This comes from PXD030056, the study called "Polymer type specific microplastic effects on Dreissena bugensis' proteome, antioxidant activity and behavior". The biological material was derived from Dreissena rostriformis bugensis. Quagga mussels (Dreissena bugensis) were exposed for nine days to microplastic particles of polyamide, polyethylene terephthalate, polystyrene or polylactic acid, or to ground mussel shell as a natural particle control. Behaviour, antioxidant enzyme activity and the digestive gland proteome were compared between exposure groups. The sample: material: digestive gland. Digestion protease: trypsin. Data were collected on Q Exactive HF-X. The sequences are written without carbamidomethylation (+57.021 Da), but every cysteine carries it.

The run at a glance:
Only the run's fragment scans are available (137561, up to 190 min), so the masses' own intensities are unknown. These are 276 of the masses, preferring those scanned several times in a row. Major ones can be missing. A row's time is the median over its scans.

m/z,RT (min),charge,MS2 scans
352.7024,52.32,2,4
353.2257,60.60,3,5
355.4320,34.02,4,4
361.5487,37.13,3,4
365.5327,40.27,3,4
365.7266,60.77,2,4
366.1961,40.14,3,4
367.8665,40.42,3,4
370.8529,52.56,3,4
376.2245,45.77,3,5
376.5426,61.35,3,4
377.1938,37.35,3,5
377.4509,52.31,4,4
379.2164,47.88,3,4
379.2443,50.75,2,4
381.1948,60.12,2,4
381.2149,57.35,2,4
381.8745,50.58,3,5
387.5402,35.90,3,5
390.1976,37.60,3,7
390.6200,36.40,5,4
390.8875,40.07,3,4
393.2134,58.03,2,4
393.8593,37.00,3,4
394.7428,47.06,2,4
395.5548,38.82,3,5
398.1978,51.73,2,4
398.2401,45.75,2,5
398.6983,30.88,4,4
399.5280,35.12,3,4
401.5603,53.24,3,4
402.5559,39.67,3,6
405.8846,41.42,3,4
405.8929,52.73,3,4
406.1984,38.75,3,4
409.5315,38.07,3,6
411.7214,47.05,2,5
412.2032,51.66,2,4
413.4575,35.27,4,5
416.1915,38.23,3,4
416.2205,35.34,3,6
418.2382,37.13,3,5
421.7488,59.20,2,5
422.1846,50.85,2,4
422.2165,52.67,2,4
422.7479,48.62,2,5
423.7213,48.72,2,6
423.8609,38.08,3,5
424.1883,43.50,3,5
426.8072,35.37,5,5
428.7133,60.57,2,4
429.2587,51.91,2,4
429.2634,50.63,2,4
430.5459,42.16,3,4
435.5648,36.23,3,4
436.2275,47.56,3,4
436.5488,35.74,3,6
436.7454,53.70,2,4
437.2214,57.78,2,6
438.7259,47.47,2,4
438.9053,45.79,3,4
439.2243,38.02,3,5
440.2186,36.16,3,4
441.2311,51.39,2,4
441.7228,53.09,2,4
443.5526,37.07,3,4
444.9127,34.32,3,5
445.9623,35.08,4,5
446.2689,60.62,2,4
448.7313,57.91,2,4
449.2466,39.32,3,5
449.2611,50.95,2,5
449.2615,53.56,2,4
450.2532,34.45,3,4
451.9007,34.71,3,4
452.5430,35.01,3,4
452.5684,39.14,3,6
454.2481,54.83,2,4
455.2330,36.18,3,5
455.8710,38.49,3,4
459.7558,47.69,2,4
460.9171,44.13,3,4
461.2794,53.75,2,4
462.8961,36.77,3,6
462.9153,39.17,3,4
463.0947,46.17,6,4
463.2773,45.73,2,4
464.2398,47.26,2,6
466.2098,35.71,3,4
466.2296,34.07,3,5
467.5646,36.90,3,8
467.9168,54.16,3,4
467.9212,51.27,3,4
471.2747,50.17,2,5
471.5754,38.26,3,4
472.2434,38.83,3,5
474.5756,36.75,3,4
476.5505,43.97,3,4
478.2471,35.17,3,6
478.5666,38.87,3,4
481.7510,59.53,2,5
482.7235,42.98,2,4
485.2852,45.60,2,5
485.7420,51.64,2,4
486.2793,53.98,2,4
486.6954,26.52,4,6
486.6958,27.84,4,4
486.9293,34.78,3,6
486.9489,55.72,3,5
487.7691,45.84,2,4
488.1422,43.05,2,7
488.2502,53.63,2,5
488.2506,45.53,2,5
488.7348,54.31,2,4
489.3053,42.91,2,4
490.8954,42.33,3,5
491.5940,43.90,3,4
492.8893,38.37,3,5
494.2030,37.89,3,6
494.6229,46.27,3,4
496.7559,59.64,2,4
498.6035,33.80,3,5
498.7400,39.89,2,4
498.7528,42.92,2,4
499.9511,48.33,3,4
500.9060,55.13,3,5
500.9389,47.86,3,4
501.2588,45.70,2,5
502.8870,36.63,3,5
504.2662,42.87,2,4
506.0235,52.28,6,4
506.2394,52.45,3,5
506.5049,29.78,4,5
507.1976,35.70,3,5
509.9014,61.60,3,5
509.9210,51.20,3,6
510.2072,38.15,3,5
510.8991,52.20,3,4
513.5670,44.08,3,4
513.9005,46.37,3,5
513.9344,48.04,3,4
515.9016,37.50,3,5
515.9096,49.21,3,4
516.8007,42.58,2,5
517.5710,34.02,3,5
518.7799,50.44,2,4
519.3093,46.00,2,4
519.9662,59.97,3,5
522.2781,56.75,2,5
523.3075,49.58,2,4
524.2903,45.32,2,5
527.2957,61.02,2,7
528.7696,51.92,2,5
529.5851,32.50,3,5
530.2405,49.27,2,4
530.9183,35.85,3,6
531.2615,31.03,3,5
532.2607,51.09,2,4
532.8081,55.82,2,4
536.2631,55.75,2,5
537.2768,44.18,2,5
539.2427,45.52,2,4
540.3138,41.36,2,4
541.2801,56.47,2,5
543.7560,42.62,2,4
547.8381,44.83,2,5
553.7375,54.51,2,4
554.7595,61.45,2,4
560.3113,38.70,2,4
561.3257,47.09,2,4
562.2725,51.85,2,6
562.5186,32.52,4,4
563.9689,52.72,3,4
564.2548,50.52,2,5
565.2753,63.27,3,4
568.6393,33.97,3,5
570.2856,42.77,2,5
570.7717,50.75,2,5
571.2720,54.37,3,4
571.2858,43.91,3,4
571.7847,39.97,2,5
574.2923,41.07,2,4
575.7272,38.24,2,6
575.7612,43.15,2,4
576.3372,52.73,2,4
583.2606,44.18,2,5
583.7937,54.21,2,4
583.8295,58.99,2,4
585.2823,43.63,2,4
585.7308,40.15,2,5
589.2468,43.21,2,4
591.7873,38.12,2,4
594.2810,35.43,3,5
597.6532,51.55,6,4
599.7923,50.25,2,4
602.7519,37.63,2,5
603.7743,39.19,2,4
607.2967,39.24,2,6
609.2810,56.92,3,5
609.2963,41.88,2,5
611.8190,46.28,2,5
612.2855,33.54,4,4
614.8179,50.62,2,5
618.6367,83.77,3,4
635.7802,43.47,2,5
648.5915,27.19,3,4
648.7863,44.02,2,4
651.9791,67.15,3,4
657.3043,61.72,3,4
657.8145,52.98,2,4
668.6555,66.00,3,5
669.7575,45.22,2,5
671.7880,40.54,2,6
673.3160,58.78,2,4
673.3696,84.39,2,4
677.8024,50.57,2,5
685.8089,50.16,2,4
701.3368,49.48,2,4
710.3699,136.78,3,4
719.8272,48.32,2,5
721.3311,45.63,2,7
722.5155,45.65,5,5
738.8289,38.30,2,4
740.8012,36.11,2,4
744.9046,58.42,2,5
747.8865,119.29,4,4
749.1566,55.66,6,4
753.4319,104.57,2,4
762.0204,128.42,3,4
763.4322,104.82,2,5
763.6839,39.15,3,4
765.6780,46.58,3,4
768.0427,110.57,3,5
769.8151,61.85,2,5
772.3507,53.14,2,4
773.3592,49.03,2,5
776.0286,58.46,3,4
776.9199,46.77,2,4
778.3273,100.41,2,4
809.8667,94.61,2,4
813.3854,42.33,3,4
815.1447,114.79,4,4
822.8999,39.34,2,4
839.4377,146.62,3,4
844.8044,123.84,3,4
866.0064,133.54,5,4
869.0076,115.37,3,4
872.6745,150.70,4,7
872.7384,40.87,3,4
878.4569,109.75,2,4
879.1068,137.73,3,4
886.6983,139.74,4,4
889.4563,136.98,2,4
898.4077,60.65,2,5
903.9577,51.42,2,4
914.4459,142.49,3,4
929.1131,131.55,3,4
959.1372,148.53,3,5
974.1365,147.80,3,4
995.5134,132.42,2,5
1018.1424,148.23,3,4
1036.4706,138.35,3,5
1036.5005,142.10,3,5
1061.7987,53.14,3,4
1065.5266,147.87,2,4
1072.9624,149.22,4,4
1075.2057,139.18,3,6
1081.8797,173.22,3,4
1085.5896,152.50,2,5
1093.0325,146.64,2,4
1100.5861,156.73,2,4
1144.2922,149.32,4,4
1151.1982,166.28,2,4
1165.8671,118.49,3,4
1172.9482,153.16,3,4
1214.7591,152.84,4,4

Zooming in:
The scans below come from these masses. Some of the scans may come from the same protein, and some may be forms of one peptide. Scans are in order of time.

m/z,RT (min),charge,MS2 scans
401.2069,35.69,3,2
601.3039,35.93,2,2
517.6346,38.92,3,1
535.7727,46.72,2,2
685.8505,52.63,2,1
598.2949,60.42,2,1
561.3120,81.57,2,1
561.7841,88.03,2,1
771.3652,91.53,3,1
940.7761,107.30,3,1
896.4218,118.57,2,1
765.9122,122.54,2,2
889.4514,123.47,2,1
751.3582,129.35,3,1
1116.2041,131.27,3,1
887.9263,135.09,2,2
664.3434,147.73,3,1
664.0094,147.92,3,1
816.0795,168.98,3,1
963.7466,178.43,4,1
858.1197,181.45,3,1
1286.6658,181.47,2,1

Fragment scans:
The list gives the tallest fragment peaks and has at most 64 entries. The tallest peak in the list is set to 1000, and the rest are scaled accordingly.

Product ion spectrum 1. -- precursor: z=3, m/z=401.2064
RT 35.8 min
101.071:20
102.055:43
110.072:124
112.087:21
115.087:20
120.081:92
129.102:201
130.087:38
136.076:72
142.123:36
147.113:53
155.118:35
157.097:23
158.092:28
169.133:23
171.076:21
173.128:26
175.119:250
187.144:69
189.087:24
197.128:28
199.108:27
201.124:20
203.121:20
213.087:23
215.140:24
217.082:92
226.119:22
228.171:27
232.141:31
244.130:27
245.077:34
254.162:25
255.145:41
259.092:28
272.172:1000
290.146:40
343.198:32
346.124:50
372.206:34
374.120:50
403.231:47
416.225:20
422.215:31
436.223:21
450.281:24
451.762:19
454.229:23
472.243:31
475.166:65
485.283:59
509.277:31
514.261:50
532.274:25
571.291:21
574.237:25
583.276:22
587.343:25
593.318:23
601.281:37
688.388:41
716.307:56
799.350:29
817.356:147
Peak identities:
* 102.055 = immonium E
* 112.087 = immonium R-NH3
* 158.092 = y1-NH3
* 175.119 = y1
* 187.144 = a2
* 197.128 = b2-H2O
* 215.140 = b2
* 254.162 = y2-H2O
* 255.145 = y2-NH3
* 272.172 = y2
* 343.198 = internal VKD
* 346.124 = internal TDE
* 372.206 = y6++
* 374.120 = internal DEE
* 472.243 = internal EVKD
* 475.166 = internal TDEE
Peptide: ITDEEVKDPR (confidence 0.90)

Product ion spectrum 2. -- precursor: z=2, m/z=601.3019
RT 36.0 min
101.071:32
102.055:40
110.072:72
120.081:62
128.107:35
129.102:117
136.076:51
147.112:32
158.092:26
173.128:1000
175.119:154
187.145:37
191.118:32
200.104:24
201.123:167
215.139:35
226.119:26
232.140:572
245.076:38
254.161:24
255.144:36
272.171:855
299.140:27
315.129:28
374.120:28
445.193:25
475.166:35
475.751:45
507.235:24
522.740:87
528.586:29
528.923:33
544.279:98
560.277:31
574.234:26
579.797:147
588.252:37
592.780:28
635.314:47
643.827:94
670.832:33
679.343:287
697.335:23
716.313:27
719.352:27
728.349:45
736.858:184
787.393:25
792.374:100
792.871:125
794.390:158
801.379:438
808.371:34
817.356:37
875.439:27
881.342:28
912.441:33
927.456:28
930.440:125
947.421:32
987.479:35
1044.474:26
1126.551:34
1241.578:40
The same neutral mass as scan 1, in a different charge state and at about the same time. Recurring here: scan 1's b2, y1 and y2.
Peak identities:
* 102.055 = immonium E
* 158.092 = y1-NH3
* 175.119 = y1
* 187.145 = a2
* 215.139 = b2
* 254.161 = y2-H2O
* 255.144 = y2-NH3
* 272.171 = y2
* 374.120 = internal DEE
* 475.166 = internal TDEE
* 588.252 = b5
* 930.440 = b8
* 987.479 = y8
Peptide: ITDEEVKDPR (confidence 0.90)

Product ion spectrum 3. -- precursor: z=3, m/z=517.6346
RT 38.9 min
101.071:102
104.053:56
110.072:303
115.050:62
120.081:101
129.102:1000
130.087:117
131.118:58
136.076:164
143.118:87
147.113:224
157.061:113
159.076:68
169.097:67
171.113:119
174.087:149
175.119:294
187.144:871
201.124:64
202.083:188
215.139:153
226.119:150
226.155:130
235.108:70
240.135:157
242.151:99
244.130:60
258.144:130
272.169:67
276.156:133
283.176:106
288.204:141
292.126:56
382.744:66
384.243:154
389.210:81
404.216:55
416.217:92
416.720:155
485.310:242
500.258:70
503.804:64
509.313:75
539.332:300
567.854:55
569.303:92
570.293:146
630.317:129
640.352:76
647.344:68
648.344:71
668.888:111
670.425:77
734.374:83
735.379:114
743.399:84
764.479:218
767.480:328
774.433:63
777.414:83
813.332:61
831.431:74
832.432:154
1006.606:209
Peak identities:
* 101.071 = immonium Q
* 129.102 = y1-H2O
* 130.087 = y1-NH3
* 147.113 = y1
* 187.144 = a2
* 215.139 = b2
* 226.119 = internal APG
* 240.135 = internal PAA
* 283.176 = internal PGK
* 384.243 = y7++
* 485.310 = y4
* 503.804 = y10++
* 567.854 = y11++
* 668.888 = y13++
* 670.425 = y6
* 767.480 = y7
* 1006.606 = y10
Peptide: TLSDKPAAPGKPQLK (confidence 0.99)

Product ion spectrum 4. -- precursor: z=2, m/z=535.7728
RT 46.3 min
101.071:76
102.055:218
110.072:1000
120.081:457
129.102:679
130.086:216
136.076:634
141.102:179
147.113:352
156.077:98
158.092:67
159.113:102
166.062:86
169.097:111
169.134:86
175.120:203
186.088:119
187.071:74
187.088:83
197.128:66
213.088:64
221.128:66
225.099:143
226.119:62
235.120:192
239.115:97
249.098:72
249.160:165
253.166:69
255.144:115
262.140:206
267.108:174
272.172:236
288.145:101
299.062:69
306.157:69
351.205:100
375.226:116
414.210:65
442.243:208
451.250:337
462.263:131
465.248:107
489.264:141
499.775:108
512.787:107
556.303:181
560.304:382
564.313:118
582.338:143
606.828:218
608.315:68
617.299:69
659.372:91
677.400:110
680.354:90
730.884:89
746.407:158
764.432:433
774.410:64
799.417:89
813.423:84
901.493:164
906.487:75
Peak identities: nothing assigned
Peptide: unidentified
Several fragments fit a peptide of similar m/z: VKENAGEESVANLDK (3+), giving y1 147.113, y2 262.140, y3 375.226, y4 489.264, y5 560.304, y6 659.372, y7 746.407

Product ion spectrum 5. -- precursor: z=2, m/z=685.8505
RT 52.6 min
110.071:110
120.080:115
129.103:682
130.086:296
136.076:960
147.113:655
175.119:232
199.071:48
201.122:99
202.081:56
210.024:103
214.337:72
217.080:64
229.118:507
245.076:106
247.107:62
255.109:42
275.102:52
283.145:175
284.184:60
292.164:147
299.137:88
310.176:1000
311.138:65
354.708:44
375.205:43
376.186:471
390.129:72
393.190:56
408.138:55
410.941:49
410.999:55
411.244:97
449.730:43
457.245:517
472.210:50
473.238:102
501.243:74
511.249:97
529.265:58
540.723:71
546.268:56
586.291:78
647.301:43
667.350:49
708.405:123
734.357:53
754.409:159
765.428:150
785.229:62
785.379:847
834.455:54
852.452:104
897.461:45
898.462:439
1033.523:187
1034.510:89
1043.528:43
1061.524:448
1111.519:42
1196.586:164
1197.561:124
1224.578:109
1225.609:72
Peak identities: nothing assigned
Peptide: unassigned

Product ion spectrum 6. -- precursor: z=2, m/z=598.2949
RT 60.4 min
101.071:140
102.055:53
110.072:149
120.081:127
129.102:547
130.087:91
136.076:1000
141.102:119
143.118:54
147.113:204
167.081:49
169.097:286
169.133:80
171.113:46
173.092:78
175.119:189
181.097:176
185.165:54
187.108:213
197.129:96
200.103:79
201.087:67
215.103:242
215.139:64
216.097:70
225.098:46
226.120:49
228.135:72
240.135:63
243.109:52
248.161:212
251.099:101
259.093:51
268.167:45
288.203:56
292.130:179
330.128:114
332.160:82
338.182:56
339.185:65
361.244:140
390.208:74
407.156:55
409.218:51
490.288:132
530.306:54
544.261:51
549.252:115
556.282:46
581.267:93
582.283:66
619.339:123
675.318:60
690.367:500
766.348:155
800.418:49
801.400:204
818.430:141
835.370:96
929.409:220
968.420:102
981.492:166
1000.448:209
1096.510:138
Peak identities:
* 101.071 = immonium Q
* 102.055 = immonium E
* 129.102 = y1-H2O
* 130.087 = y1-NH3
* 136.076 = immonium Y
* 147.113 = y1
* 173.092 = internal AE-CO
* 187.108 = a2
* 197.129 = internal LT-H2O
* 200.103 = internal QA
* 201.087 = internal AE
* 215.103 = b2
* 215.139 = internal LT
* 248.161 = y2
* 259.093 = internal EE
* 292.130 = internal YQ
* 330.128 = internal AEE
* 361.244 = y3
* 407.156 = internal DYQ
* 490.288 = y4
* 690.367 = y6
* 800.418 = y7-H2O
* 801.400 = y7-NH3
* 818.430 = y7
* 981.492 = y8
* 1096.510 = y9
Peptide: VDYQAEELTK (confidence 0.99)

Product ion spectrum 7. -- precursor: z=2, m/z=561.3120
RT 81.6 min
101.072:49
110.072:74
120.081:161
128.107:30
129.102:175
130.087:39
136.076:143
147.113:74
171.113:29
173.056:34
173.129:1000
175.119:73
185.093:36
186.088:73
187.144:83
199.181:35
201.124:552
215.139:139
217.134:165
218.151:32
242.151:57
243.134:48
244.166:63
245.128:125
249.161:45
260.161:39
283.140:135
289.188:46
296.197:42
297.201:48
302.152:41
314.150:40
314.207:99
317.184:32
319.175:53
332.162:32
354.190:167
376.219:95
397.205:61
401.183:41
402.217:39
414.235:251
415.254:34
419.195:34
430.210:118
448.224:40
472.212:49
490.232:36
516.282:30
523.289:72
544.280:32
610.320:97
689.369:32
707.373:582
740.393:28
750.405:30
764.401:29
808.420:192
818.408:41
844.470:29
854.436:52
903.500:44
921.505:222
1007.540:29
Peak identities:
* 120.081 = immonium F
* 129.102 = y1-H2O
* 130.087 = y1-NH3
* 147.113 = y1
* 173.129 = a2
* 185.093 = internal PS
* 187.144 = internal LT-CO
* 201.124 = b2
* 215.139 = internal LT
* 218.151 = y2
* 289.188 = y3
* 296.197 = b3-H2O
* 314.150 = internal PSF-H2O
* 314.207 = b3
* 332.162 = internal PSF
* 354.190 = y7++
* 376.219 = y4
* 415.254 = b4
* 419.195 = internal PSFS
* 490.232 = internal PSFSA
* 523.289 = y5
* 610.320 = y6
* 689.369 = y7-H2O
* 707.373 = y7
* 808.420 = y8
* 903.500 = y9-H2O
* 921.505 = y9
Peptide: SILTPSFSAAK (confidence 0.99)

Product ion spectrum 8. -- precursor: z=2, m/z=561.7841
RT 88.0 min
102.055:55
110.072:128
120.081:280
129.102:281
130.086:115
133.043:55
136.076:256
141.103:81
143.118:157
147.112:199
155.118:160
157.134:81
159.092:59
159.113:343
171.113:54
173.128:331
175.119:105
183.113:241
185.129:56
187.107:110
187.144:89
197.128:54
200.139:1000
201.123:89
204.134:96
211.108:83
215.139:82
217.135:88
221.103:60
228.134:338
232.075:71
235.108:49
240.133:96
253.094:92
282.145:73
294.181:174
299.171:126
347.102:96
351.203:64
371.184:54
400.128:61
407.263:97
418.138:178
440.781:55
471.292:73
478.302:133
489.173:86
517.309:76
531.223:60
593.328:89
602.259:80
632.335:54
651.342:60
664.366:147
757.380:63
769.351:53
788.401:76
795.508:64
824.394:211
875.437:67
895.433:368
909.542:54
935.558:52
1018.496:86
Peak identities:
* 120.081 = immonium F
* 129.102 = y1-H2O
* 130.086 = y1-NH3
* 133.043 = immonium C(cam)
* 147.112 = y1
* 157.134 = internal LA-CO
* 185.129 = internal LA
* 200.139 = a2
* 211.108 = b2-NH3
* 228.134 = b2
* 232.075 = internal AC
* 282.145 = b3-NH3
* 294.181 = y2
* 299.171 = b3
* 347.102 = internal CAD
* 407.263 = y3
* 418.138 = internal ACAD
* 478.302 = y4
* 593.328 = y5
* 664.366 = y6
* 824.394 = y7
* 895.433 = y8
Peptide: NLACADALFK (confidence 0.99)

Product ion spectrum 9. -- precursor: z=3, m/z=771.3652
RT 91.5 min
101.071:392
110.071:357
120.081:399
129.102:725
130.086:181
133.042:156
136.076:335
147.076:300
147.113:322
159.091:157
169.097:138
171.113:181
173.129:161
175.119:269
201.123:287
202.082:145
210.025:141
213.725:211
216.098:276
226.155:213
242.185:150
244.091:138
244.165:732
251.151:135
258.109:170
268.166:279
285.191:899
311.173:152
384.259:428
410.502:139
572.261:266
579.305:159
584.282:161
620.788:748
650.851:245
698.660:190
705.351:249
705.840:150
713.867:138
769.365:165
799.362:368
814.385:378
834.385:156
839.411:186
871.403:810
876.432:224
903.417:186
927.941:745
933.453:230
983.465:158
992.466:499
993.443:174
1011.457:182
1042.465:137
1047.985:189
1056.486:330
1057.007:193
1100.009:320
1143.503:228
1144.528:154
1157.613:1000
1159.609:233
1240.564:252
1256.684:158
Peak identities:
* 101.071 = immonium Q
* 133.042 = immonium C(cam)
* 136.076 = immonium Y
* 173.129 = a2
* 175.119 = y1
* 201.123 = b2
* 311.173 = b3-H2O
* 584.282 = y9++
* 705.351 = y11++
* 814.385 = y13++
* 871.403 = y14++
* 903.417 = b8
* 927.941 = y15++
* 983.465 = y16-H2O++
* 992.466 = y16++
* 993.443 = y8-H2O
* 1011.457 = y8
* 1047.985 = y17-NH3++
* 1056.486 = y17++
* 1100.009 = y18++
Peptide: LSQELNSMLERPD(+14.02)YCSVTR (confidence 0.75)

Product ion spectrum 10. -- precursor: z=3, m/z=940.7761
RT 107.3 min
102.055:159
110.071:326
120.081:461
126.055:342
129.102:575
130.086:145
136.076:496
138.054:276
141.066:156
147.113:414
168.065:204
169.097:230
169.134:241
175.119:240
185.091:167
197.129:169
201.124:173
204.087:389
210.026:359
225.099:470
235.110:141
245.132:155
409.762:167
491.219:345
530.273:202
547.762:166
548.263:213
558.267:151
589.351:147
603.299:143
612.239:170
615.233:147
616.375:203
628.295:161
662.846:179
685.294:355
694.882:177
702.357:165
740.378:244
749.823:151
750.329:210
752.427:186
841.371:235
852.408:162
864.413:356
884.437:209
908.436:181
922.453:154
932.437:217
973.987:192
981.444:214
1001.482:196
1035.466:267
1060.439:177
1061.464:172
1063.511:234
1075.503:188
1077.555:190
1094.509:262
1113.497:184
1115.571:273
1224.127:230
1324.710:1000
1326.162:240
Peak identities:
* 102.055 = immonium E
* 110.071 = immonium H
* 129.102 = y1-H2O
* 130.086 = y1-NH3
* 136.076 = immonium Y
* 147.113 = y1
* 225.099 = b2
* 491.219 = b8++
* 547.762 = b9++
* 548.263 = b9++ isotope
* 589.351 = y5
* 685.294 = b11++
* 749.823 = b12++
* 750.329 = b12++ isotope
* 752.427 = y6
* 852.408 = b7
* 981.444 = b8
* 1094.509 = b9
Peptide: SHQERVDEICDELDNNLYTEVIK selected as M+1 (confidence 0.80)

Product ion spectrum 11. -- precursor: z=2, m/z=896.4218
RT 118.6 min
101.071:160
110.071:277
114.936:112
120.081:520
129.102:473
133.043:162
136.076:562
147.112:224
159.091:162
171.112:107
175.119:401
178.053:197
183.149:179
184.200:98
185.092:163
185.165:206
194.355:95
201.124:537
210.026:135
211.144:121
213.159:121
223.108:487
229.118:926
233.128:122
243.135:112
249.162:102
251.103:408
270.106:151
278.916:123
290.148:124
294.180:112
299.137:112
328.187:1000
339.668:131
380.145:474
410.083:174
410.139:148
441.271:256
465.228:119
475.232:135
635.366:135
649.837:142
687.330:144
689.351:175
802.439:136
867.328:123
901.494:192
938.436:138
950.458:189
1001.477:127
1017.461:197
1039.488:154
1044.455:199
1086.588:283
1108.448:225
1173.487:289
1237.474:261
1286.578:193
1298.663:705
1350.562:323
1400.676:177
Peak identities:
* 101.071 = immonium Q
* 159.091 = immonium W
* 175.119 = y1
* 201.124 = a2
* 229.118 = b2
* 290.148 = y2
* 328.187 = b3
* 441.271 = b4
* 1044.455 = y8-CH4SO
* 1108.448 = y8
* 1173.487 = y9-CH4SO
* 1286.578 = y10-CH4SO
* 1350.562 = y10
Peptide: DLVILENQDWM(+15.99)QDR selected as M+1 (confidence 0.95)

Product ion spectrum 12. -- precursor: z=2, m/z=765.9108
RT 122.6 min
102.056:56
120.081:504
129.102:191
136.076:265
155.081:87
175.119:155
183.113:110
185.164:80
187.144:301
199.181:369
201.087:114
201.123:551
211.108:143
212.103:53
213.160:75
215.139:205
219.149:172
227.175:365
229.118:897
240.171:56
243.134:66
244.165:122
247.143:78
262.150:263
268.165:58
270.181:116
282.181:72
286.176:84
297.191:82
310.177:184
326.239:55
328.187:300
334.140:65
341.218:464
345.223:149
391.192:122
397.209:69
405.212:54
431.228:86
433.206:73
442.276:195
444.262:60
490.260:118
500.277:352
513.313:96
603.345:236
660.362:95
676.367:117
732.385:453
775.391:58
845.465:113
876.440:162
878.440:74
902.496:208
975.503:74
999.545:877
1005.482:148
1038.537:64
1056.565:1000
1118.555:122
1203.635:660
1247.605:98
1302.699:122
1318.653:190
Peak identities:
* 102.056 = a1
* 120.081 = immonium F
* 155.081 = internal GP
* 175.119 = y1
* 185.164 = internal LV-CO
* 201.123 = a2
* 211.108 = b2-H2O
* 212.103 = internal GPG
* 213.160 = internal LV
* 215.139 = internal IE-CO
* 219.149 = internal VF-CO
* 229.118 = b2
* 243.134 = internal IE
* 247.143 = internal VF
* 262.150 = y2
* 268.165 = internal PGI
* 310.177 = b3-H2O
* 328.187 = b3
* 391.192 = y3
* 397.209 = internal PGIE
* 490.260 = y4
* 500.277 = y9++
* 603.345 = y5
* 732.385 = y6
* 845.465 = y7
* 902.496 = y8
* 999.545 = y9
* 1056.565 = y10
* 1203.635 = y11
* 1302.699 = y12
Peptide: EVVFGPGIELVESR (confidence 0.99)
Another precursor seems to contribute: SGDACMADLVPSKPM(+15.99)CVEAFSDYAPLGR (4+), giving y3 345.223, y4 442.276, y5 513.313, y8 878.440

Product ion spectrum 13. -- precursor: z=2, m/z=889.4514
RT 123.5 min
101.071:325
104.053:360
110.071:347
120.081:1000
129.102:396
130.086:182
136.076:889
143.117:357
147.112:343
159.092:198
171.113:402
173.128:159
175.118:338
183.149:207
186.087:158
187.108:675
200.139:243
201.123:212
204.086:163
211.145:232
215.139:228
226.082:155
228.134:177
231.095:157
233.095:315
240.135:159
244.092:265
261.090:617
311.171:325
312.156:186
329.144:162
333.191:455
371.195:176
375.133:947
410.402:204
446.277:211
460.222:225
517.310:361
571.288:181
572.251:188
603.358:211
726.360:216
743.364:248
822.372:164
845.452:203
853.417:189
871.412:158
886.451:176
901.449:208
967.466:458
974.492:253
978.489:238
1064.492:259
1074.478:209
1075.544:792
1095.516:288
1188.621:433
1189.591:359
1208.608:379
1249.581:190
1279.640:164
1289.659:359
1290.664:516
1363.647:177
Peak identities:
* 101.071 = immonium Q
* 104.053 = immonium M
* 129.102 = y1-H2O
* 130.086 = y1-NH3
* 147.112 = y1
* 159.092 = immonium W
* 233.095 = a2
* 261.090 = b2
* 329.144 = internal EAQ
* 333.191 = y2
* 375.133 = b3
* 446.277 = y3
* 517.310 = y4
* 845.452 = y7
* 974.492 = y8
* 1075.544 = y9
* 1188.621 = y10
* 1289.659 = y11
* 1290.664 = y11 isotope
Peptide: MENITLTEAQEALWK selected as M+1 (confidence 0.99)

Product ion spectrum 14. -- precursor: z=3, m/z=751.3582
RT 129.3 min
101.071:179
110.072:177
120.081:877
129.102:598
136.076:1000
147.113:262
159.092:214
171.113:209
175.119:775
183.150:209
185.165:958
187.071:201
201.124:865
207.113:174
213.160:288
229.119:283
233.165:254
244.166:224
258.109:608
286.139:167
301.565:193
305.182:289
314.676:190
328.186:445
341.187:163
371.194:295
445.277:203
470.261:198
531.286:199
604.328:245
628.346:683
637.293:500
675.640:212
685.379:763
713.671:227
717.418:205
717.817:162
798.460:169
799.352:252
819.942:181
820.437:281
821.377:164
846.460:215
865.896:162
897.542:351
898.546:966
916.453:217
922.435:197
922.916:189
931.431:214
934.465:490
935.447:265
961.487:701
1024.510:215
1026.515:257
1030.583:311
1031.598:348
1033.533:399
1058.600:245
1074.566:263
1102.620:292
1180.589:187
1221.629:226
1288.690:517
Peak identities: nothing assigned
Peptide: unidentified
Several fragments fit a peptide of similar m/z: VAEEHAPSIVFIDEIDAIGTK (3+), giving y1 147.113, b2 171.113, y3 305.182, y6 604.328, b6 637.293, y7 717.418, b8 821.377, y8 846.460, b9 934.465, y9 961.487, b10 1033.533, y10 1074.566, y11 1221.629

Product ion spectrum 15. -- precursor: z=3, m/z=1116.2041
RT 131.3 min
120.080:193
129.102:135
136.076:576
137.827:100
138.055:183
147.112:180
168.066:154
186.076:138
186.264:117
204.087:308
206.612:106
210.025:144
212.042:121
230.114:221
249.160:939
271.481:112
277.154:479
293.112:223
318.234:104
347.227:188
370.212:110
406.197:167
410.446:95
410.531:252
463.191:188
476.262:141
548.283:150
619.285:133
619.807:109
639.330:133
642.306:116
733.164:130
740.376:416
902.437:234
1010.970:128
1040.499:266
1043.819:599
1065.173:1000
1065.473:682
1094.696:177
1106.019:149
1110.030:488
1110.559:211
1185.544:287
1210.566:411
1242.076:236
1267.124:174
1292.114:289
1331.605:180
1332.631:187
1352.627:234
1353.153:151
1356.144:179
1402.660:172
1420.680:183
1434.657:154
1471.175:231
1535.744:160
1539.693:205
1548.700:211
Peak identities:
* 129.102 = y1-H2O
* 136.076 = immonium Y
* 147.112 = y1
* 249.160 = a2
* 277.154 = b2
* 347.227 = y3
* 406.197 = b3
* 476.262 = y4
* 639.330 = y5
* 1185.544 = y19++
* 1242.076 = y20++
* 1356.144 = y22++
Peptide: LYETQEVLCMSQRPDDQLNWISYESIK selected as M+1 (confidence 0.55); LYETQEVLCMSQRPDDQLN(+0.98)WISYESIK (confidence 0.20); LYETQ(+0.98)EVLCMSQRPDDQLNWISYESIK (confidence 0.05); LYETQEVLCMSQRPDDQ(+0.98)LNWISYESIK (confidence 0.05)
Deamidation and a 13C precursor both add about 1 Da.

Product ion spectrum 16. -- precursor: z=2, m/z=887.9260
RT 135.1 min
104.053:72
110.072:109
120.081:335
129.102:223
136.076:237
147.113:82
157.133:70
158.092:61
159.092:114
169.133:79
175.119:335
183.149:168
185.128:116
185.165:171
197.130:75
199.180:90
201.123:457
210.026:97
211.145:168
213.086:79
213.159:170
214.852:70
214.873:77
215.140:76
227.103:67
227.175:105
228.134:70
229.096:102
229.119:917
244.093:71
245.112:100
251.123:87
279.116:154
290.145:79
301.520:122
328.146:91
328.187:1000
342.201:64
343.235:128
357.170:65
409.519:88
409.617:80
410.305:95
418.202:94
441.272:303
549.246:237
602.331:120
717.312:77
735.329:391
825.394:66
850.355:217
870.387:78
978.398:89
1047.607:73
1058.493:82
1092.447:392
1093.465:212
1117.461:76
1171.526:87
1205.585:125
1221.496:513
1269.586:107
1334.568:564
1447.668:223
Peak identities:
* 104.053 = immonium M
* 158.092 = y1-NH3
* 159.092 = immonium W
* 175.119 = y1
* 185.165 = internal LV-CO
* 199.180 = internal IL-CO
* 201.123 = a2
* 213.159 = internal LV
* 227.175 = internal IL
* 229.119 = b2
* 244.093 = internal EN
* 290.145 = y2
* 328.187 = b3
* 418.202 = y3
* 441.272 = b4
* 549.246 = y4
* 717.312 = y5-H2O
* 735.329 = y5
* 850.355 = y6
* 978.398 = y7
* 1092.447 = y8
* 1221.496 = y9
* 1334.568 = y10
* 1447.668 = y11
Peptide: DLVILENQDWMQDR (confidence 0.99)

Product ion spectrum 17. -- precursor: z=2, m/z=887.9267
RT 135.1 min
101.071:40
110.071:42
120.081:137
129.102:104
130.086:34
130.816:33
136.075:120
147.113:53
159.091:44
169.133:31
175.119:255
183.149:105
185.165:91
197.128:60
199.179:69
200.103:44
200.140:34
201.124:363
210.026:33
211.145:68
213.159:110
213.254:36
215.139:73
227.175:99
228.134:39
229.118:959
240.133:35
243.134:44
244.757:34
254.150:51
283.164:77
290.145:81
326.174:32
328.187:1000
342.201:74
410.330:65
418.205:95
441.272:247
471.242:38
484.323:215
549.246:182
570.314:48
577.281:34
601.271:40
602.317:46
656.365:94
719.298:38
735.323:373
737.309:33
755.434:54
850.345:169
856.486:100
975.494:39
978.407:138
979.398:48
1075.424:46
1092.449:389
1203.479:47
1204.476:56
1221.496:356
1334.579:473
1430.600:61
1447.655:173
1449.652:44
Same precursor as scan 16 and at about the same time. Shared peaks include scan 16's y4, y5, y6, y7, y8, y9, y10 and y11.
Peak identities:
* 101.071 = immonium Q
* 159.091 = immonium W
* 175.119 = y1
* 185.165 = internal LV-CO
* 199.179 = internal IL-CO
* 201.124 = a2
* 213.159 = internal LV
* 215.139 = internal LE-CO
* 227.175 = internal IL
* 229.118 = b2
* 243.134 = internal LE
* 290.145 = y2
* 328.187 = b3
* 418.205 = y3
* 441.272 = b4
* 549.246 = y4
* 735.323 = y5
* 850.345 = y6
* 978.407 = y7
* 1075.424 = y8-NH3
* 1092.449 = y8
* 1203.479 = y9-H2O
* 1204.476 = y9-NH3
* 1221.496 = y9
* 1334.579 = y10
* 1447.655 = y11
Peptide: DLVILENQDWMQDR (confidence 0.99)

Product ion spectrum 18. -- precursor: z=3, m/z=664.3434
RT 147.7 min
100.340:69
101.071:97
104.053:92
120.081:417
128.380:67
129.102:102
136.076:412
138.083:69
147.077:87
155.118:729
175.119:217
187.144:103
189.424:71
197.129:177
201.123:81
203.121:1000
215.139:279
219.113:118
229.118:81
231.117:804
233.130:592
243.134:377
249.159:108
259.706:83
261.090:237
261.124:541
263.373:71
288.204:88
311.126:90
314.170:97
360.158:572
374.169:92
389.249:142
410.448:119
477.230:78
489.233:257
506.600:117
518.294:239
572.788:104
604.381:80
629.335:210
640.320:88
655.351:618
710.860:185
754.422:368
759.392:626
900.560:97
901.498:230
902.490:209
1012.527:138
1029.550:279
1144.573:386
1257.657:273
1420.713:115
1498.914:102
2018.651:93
Peak identities:
* 101.071 = immonium Q
* 104.053 = immonium M
* 120.081 = immonium F
* 136.076 = immonium Y
* 175.119 = y1
* 187.144 = internal TL-CO
* 197.129 = internal TL-H2O
* 201.123 = internal LD-CO
* 203.121 = a2
* 215.139 = internal TL
* 229.118 = internal LD
* 231.117 = b2
* 233.130 = internal PY-CO
* 243.134 = internal EL
* 261.090 = internal ME
* 261.124 = internal PY
* 288.204 = y2
* 360.158 = b3
* 389.249 = y3
* 489.233 = internal PYLD
* 518.294 = y4
* 572.788 = y9++
* 629.335 = y10++
* 655.351 = y5
* 710.860 = y11++
* 754.422 = y6
* 759.392 = y12++
* 901.498 = y7
* 1012.527 = y8-NH3
* 1029.550 = y8
* 1144.573 = y9
* 1257.657 = y10
* 1420.713 = y11
Peptide: VMELPYLDQFVHETLR selected as M+1 (confidence 0.99)

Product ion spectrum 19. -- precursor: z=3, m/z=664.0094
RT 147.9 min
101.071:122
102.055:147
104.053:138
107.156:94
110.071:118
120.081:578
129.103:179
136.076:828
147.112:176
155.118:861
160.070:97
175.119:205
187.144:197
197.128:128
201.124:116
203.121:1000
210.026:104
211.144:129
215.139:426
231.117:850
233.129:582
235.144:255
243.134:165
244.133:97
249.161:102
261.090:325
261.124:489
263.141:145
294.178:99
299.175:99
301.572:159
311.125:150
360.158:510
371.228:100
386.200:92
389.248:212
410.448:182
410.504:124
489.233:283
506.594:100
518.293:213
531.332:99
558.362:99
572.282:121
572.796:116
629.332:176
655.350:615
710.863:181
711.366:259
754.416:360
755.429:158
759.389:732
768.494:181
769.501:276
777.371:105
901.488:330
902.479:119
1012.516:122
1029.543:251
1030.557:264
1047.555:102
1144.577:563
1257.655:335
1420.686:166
Peak identities:
* 101.071 = immonium Q
* 102.055 = immonium E
* 104.053 = immonium M
* 110.071 = immonium H
* 120.081 = immonium F
* 136.076 = immonium Y
* 175.119 = y1
* 187.144 = internal TL-CO
* 197.128 = internal TL-H2O
* 203.121 = a2
* 211.144 = internal LP
* 215.139 = internal TL
* 231.117 = b2
* 233.129 = internal PY-CO
* 243.134 = internal EL
* 261.090 = internal ME
* 261.124 = internal PY
* 360.158 = b3
* 389.248 = y3
* 489.233 = internal PYLD
* 518.293 = y4
* 629.332 = y10++
* 655.350 = y5
* 710.863 = y11++
* 711.366 = y11++ isotope
* 754.416 = y6
* 759.389 = y12++
* 901.488 = y7
* 1012.516 = y8-NH3
* 1029.543 = y8
* 1144.577 = y9
* 1257.655 = y10
Peptide: VMELPYLDQFVHETLR (confidence 0.99)

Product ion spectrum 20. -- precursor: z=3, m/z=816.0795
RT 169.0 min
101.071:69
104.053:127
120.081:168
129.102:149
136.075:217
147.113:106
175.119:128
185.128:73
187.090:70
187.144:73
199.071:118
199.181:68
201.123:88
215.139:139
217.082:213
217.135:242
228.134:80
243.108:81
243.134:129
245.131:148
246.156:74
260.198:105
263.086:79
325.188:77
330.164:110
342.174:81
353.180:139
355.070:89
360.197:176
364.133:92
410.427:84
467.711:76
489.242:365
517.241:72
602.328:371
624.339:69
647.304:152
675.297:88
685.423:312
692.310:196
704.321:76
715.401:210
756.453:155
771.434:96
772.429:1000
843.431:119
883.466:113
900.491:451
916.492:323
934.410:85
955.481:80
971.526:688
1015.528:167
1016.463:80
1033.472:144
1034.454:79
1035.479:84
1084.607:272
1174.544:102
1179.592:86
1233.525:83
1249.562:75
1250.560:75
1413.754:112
Peak identities:
* 101.071 = immonium Q
* 104.053 = immonium M
* 175.119 = y1
* 185.128 = internal LA
* 199.071 = internal SE-H2O
* 215.139 = internal EI-CO
* 217.082 = internal SE
* 228.134 = internal NI
* 243.108 = internal NQ
* 243.134 = internal EI
* 246.156 = y2
* 263.086 = b2
* 330.164 = internal SEI
* 342.174 = internal NIN
* 360.197 = y3
* 364.133 = b3
* 489.242 = y4
* 602.328 = y5
* 675.297 = b6-NH3
* 692.310 = b6
* 715.401 = y6
* 772.429 = y7
* 883.466 = y8-NH3
* 900.491 = y8
* 934.410 = b8
* 971.526 = y9
* 1016.463 = b9-NH3
* 1033.472 = b9
* 1084.607 = y10
* 1249.562 = b11
* 1250.560 = b11 isotope
* 1413.754 = y13
Peptide: MMTTNINQVSEILAQGLLENAR (confidence 0.90)

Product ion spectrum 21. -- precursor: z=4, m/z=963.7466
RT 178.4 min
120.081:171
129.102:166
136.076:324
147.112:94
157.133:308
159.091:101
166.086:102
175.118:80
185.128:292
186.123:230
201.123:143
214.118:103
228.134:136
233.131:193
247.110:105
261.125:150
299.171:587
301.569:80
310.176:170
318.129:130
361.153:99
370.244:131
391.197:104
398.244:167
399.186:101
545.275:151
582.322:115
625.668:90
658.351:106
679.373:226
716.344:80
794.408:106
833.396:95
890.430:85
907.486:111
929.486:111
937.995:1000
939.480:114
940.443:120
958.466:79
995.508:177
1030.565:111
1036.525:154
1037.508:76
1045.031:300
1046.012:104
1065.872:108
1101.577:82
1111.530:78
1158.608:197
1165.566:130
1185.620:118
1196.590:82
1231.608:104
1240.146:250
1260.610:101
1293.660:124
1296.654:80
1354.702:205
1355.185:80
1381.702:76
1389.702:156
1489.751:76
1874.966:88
Peak identities:
* 129.102 = y1-H2O
* 136.076 = immonium Y
* 147.112 = y1
* 157.133 = a2
* 185.128 = b2
* 186.123 = internal GK
* 201.123 = internal LS
* 214.118 = internal NV
* 228.134 = internal LN
* 299.171 = b3
* 310.176 = y2
* 318.129 = internal SET
* 370.244 = a4
* 391.197 = internal IYN
* 398.244 = b4
* 582.322 = internal PGKDAI
* 625.668 = y16+++
* 679.373 = y5
* 794.408 = y6
* 907.486 = y7
* 929.486 = y16-NH3++
* 937.995 = y16++
* 995.508 = y17++
* 1036.525 = y8
* 1045.031 = y18++
* 1101.577 = y19++
* 1158.608 = y20++
* 1165.566 = y9
* 1231.608 = y21-NH3++
* 1240.146 = y21++
* 1293.660 = y10
* 1389.702 = y11-NH3
* 1874.966 = y16
Peptide: ALNVMLSETVQAIYNLVDPGKDAIKEELDQQLYK selected as M+3 (confidence 0.45); ALNVMLSETVQ(+0.98)AIYNLVDPGKDAIKEELDQQLYK selected as M+2 (confidence 0.45)
Deamidation and a 13C precursor both add about 1 Da.

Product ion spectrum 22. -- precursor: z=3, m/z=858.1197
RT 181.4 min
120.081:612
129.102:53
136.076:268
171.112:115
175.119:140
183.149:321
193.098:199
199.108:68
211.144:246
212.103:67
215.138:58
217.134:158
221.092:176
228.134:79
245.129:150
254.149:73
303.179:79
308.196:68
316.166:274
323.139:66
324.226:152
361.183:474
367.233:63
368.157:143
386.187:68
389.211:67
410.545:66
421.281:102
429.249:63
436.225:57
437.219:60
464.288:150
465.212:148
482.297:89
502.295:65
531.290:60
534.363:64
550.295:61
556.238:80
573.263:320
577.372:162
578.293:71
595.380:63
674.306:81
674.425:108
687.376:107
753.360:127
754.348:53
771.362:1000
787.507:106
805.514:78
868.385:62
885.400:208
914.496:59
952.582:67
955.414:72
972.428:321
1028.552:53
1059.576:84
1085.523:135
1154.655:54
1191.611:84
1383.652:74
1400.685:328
Peak identities:
* 120.081 = immonium F
* 136.076 = immonium Y
* 171.112 = internal IG
* 175.119 = y1
* 183.149 = internal PL-CO
* 193.098 = a2
* 199.108 = internal PT
* 211.144 = internal PL
* 212.103 = internal NP
* 215.138 = internal TL
* 217.134 = internal FP-CO
* 221.092 = b2
* 245.129 = internal FP
* 308.196 = internal PLP
* 316.166 = internal PFA
* 324.226 = internal LPI
* 361.183 = y3
* 368.157 = b3
* 386.187 = y7++
* 421.281 = internal PLPI
* 429.249 = internal LPFA
* 437.219 = a4
* 465.212 = b4
* 482.297 = internal PIIGT
* 534.363 = internal PLPII
* 556.238 = y5-NH3
* 573.263 = y5
* 578.293 = b5
* 595.380 = internal PIIGTL
* 674.306 = y6
* 753.360 = y7-H2O
* 754.348 = y7-NH3
* 771.362 = y7
* 868.385 = y8-NH3
* 885.400 = y8
* 955.414 = y9-NH3
* 972.428 = y9
* 1059.576 = b10
* 1085.523 = y10
* 1154.655 = b11-H2O
* 1383.652 = y13-NH3
* 1400.685 = y13
Peptide: GYFPLPIIGTLPFALSNPTPDGER (confidence 0.99)

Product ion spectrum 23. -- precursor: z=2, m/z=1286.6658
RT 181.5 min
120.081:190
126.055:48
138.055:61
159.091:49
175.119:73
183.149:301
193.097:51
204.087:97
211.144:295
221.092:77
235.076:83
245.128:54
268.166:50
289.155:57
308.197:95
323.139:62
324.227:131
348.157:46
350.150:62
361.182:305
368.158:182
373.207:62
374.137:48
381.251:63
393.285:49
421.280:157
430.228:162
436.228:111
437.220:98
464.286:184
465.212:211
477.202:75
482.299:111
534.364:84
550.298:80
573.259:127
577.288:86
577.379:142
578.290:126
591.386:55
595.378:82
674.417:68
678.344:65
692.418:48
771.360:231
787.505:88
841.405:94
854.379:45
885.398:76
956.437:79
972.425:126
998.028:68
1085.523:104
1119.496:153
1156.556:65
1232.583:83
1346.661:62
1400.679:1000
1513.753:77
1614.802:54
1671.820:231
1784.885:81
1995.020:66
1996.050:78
The same neutral mass as scan 22, in a different charge state and at about the same time. The peaks in common include scan 22's y1, y3, y5, y7, y8, y9, y10 and y13.
Peak identities:
* 120.081 = immonium F
* 175.119 = y1
* 183.149 = internal PL-CO
* 193.097 = a2
* 211.144 = internal PL
* 221.092 = b2
* 245.128 = internal FP
* 308.197 = internal PLP
* 324.227 = internal LPI
* 350.150 = b3-H2O
* 361.182 = y3
* 368.158 = b3
* 421.280 = internal PLPI
* 465.212 = b4
* 534.364 = internal PLPII
* 550.298 = a5
* 573.259 = y5
* 578.290 = b5
* 591.386 = internal PLPIIG
* 595.378 = internal PIIGTL
* 771.360 = y7
* 885.398 = y8
* 972.425 = y9
* 998.028 = y19++
* 1085.523 = y10
* 1156.556 = y11
* 1400.679 = y13
* 1513.753 = y14
* 1614.802 = y15
* 1671.820 = y16
* 1784.885 = y17
* 1995.020 = y19
Peptide: GYFPLPIIGTLPFALSNPTPDGER (confidence 0.90)

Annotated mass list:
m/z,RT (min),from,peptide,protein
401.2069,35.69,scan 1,ITDEEVKDPR,DRBM domain-containing protein (A0A9D4J1Q6)
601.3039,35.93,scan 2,ITDEEVKDPR,DRBM domain-containing protein (A0A9D4J1Q6)
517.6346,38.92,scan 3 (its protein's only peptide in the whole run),TLSDKPAAPGKPQLK,Fibronectin type-III domain-containing protein (A0A9D4CVV3) (rests on one peptide)
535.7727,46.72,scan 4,no label,-
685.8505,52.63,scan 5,no label,-
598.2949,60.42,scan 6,VDYQAEELTK,DRBM domain-containing protein (A0A9D4J1Q6)
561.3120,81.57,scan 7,SILTPSFSAAK,Cytochrome P450 (A0A9D4QJ26)
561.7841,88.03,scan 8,NLACADALFK,DRBM domain-containing protein (A0A9D4J1Q6)
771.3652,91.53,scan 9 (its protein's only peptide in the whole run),LSQELNSMLERPD(+14.02)YCSVTR (uncertain),"Gelsolin-like domain-containing protein (A0A9D4M8M8), if the peptide is right (rests on one peptide)"
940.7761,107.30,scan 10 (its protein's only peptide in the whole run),SHQERVDEICDELDNNLYTEVIK selected as M+1 (uncertain),"PDZ domain-containing protein (A0A9D4CLU2), if the peptide is right (rests on one peptide)"
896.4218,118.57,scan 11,DLVILENQDWM(+15.99)QDR selected as M+1,DRBM domain-containing protein (A0A9D4J1Q6)
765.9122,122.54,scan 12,EVVFGPGIELVESR,DRBM domain-containing protein (A0A9D4J1Q6)
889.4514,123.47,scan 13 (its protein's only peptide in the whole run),MENITLTEAQEALWK selected as M+1,PDZ domain-containing protein (A0A9D4CLU2) (rests on one peptide)
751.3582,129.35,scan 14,no label,-
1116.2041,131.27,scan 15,LYETQEVLCMSQRPDDQLNWISYESIK selected as M+1 (uncertain),DRBM domain-containing protein (A0A9D4J1Q6)
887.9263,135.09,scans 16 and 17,DLVILENQDWMQDR,DRBM domain-containing protein (A0A9D4J1Q6)
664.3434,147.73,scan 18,VMELPYLDQFVHETLR selected as M+1,Cytochrome P450 (A0A9D4QJ26)
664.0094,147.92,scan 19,VMELPYLDQFVHETLR,Cytochrome P450 (A0A9D4QJ26)
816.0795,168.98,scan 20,MMTTNINQVSEILAQGLLENAR,Cytochrome P450 (A0A9D4QJ26)
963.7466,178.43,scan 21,ALNVMLSETVQAIYNLVDPGKDAIKEELDQQLYK selected as M+3 (uncertain),DRBM domain-containing protein (A0A9D4J1Q6)
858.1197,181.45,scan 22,GYFPLPIIGTLPFALSNPTPDGER,a variant or close relative of Cytochrome P450 (A0A9D4QJ26)
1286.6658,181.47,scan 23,GYFPLPIIGTLPFALSNPTPDGER,a variant or close relative of Cytochrome P450 (A0A9D4QJ26)

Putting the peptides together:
- Scans 1, 2, 6, 8, 11, 12, 15, 16, 17 and 21: 7 peptides of DRBM domain-containing protein (DPMN_146025, A0A9D4J1Q6, Dreissena polymorpha). These scans cover residues 274-283, 320-353, 599-608, 645-658, 712-748 and 799-812 of its 898 residues.
- Scans 7, 18, 19, 20, 22 and 23: 4 peptides of Cytochrome P450 (DPMN_106584, A0A9D4QJ26, Dreissena polymorpha) or of its close relatives.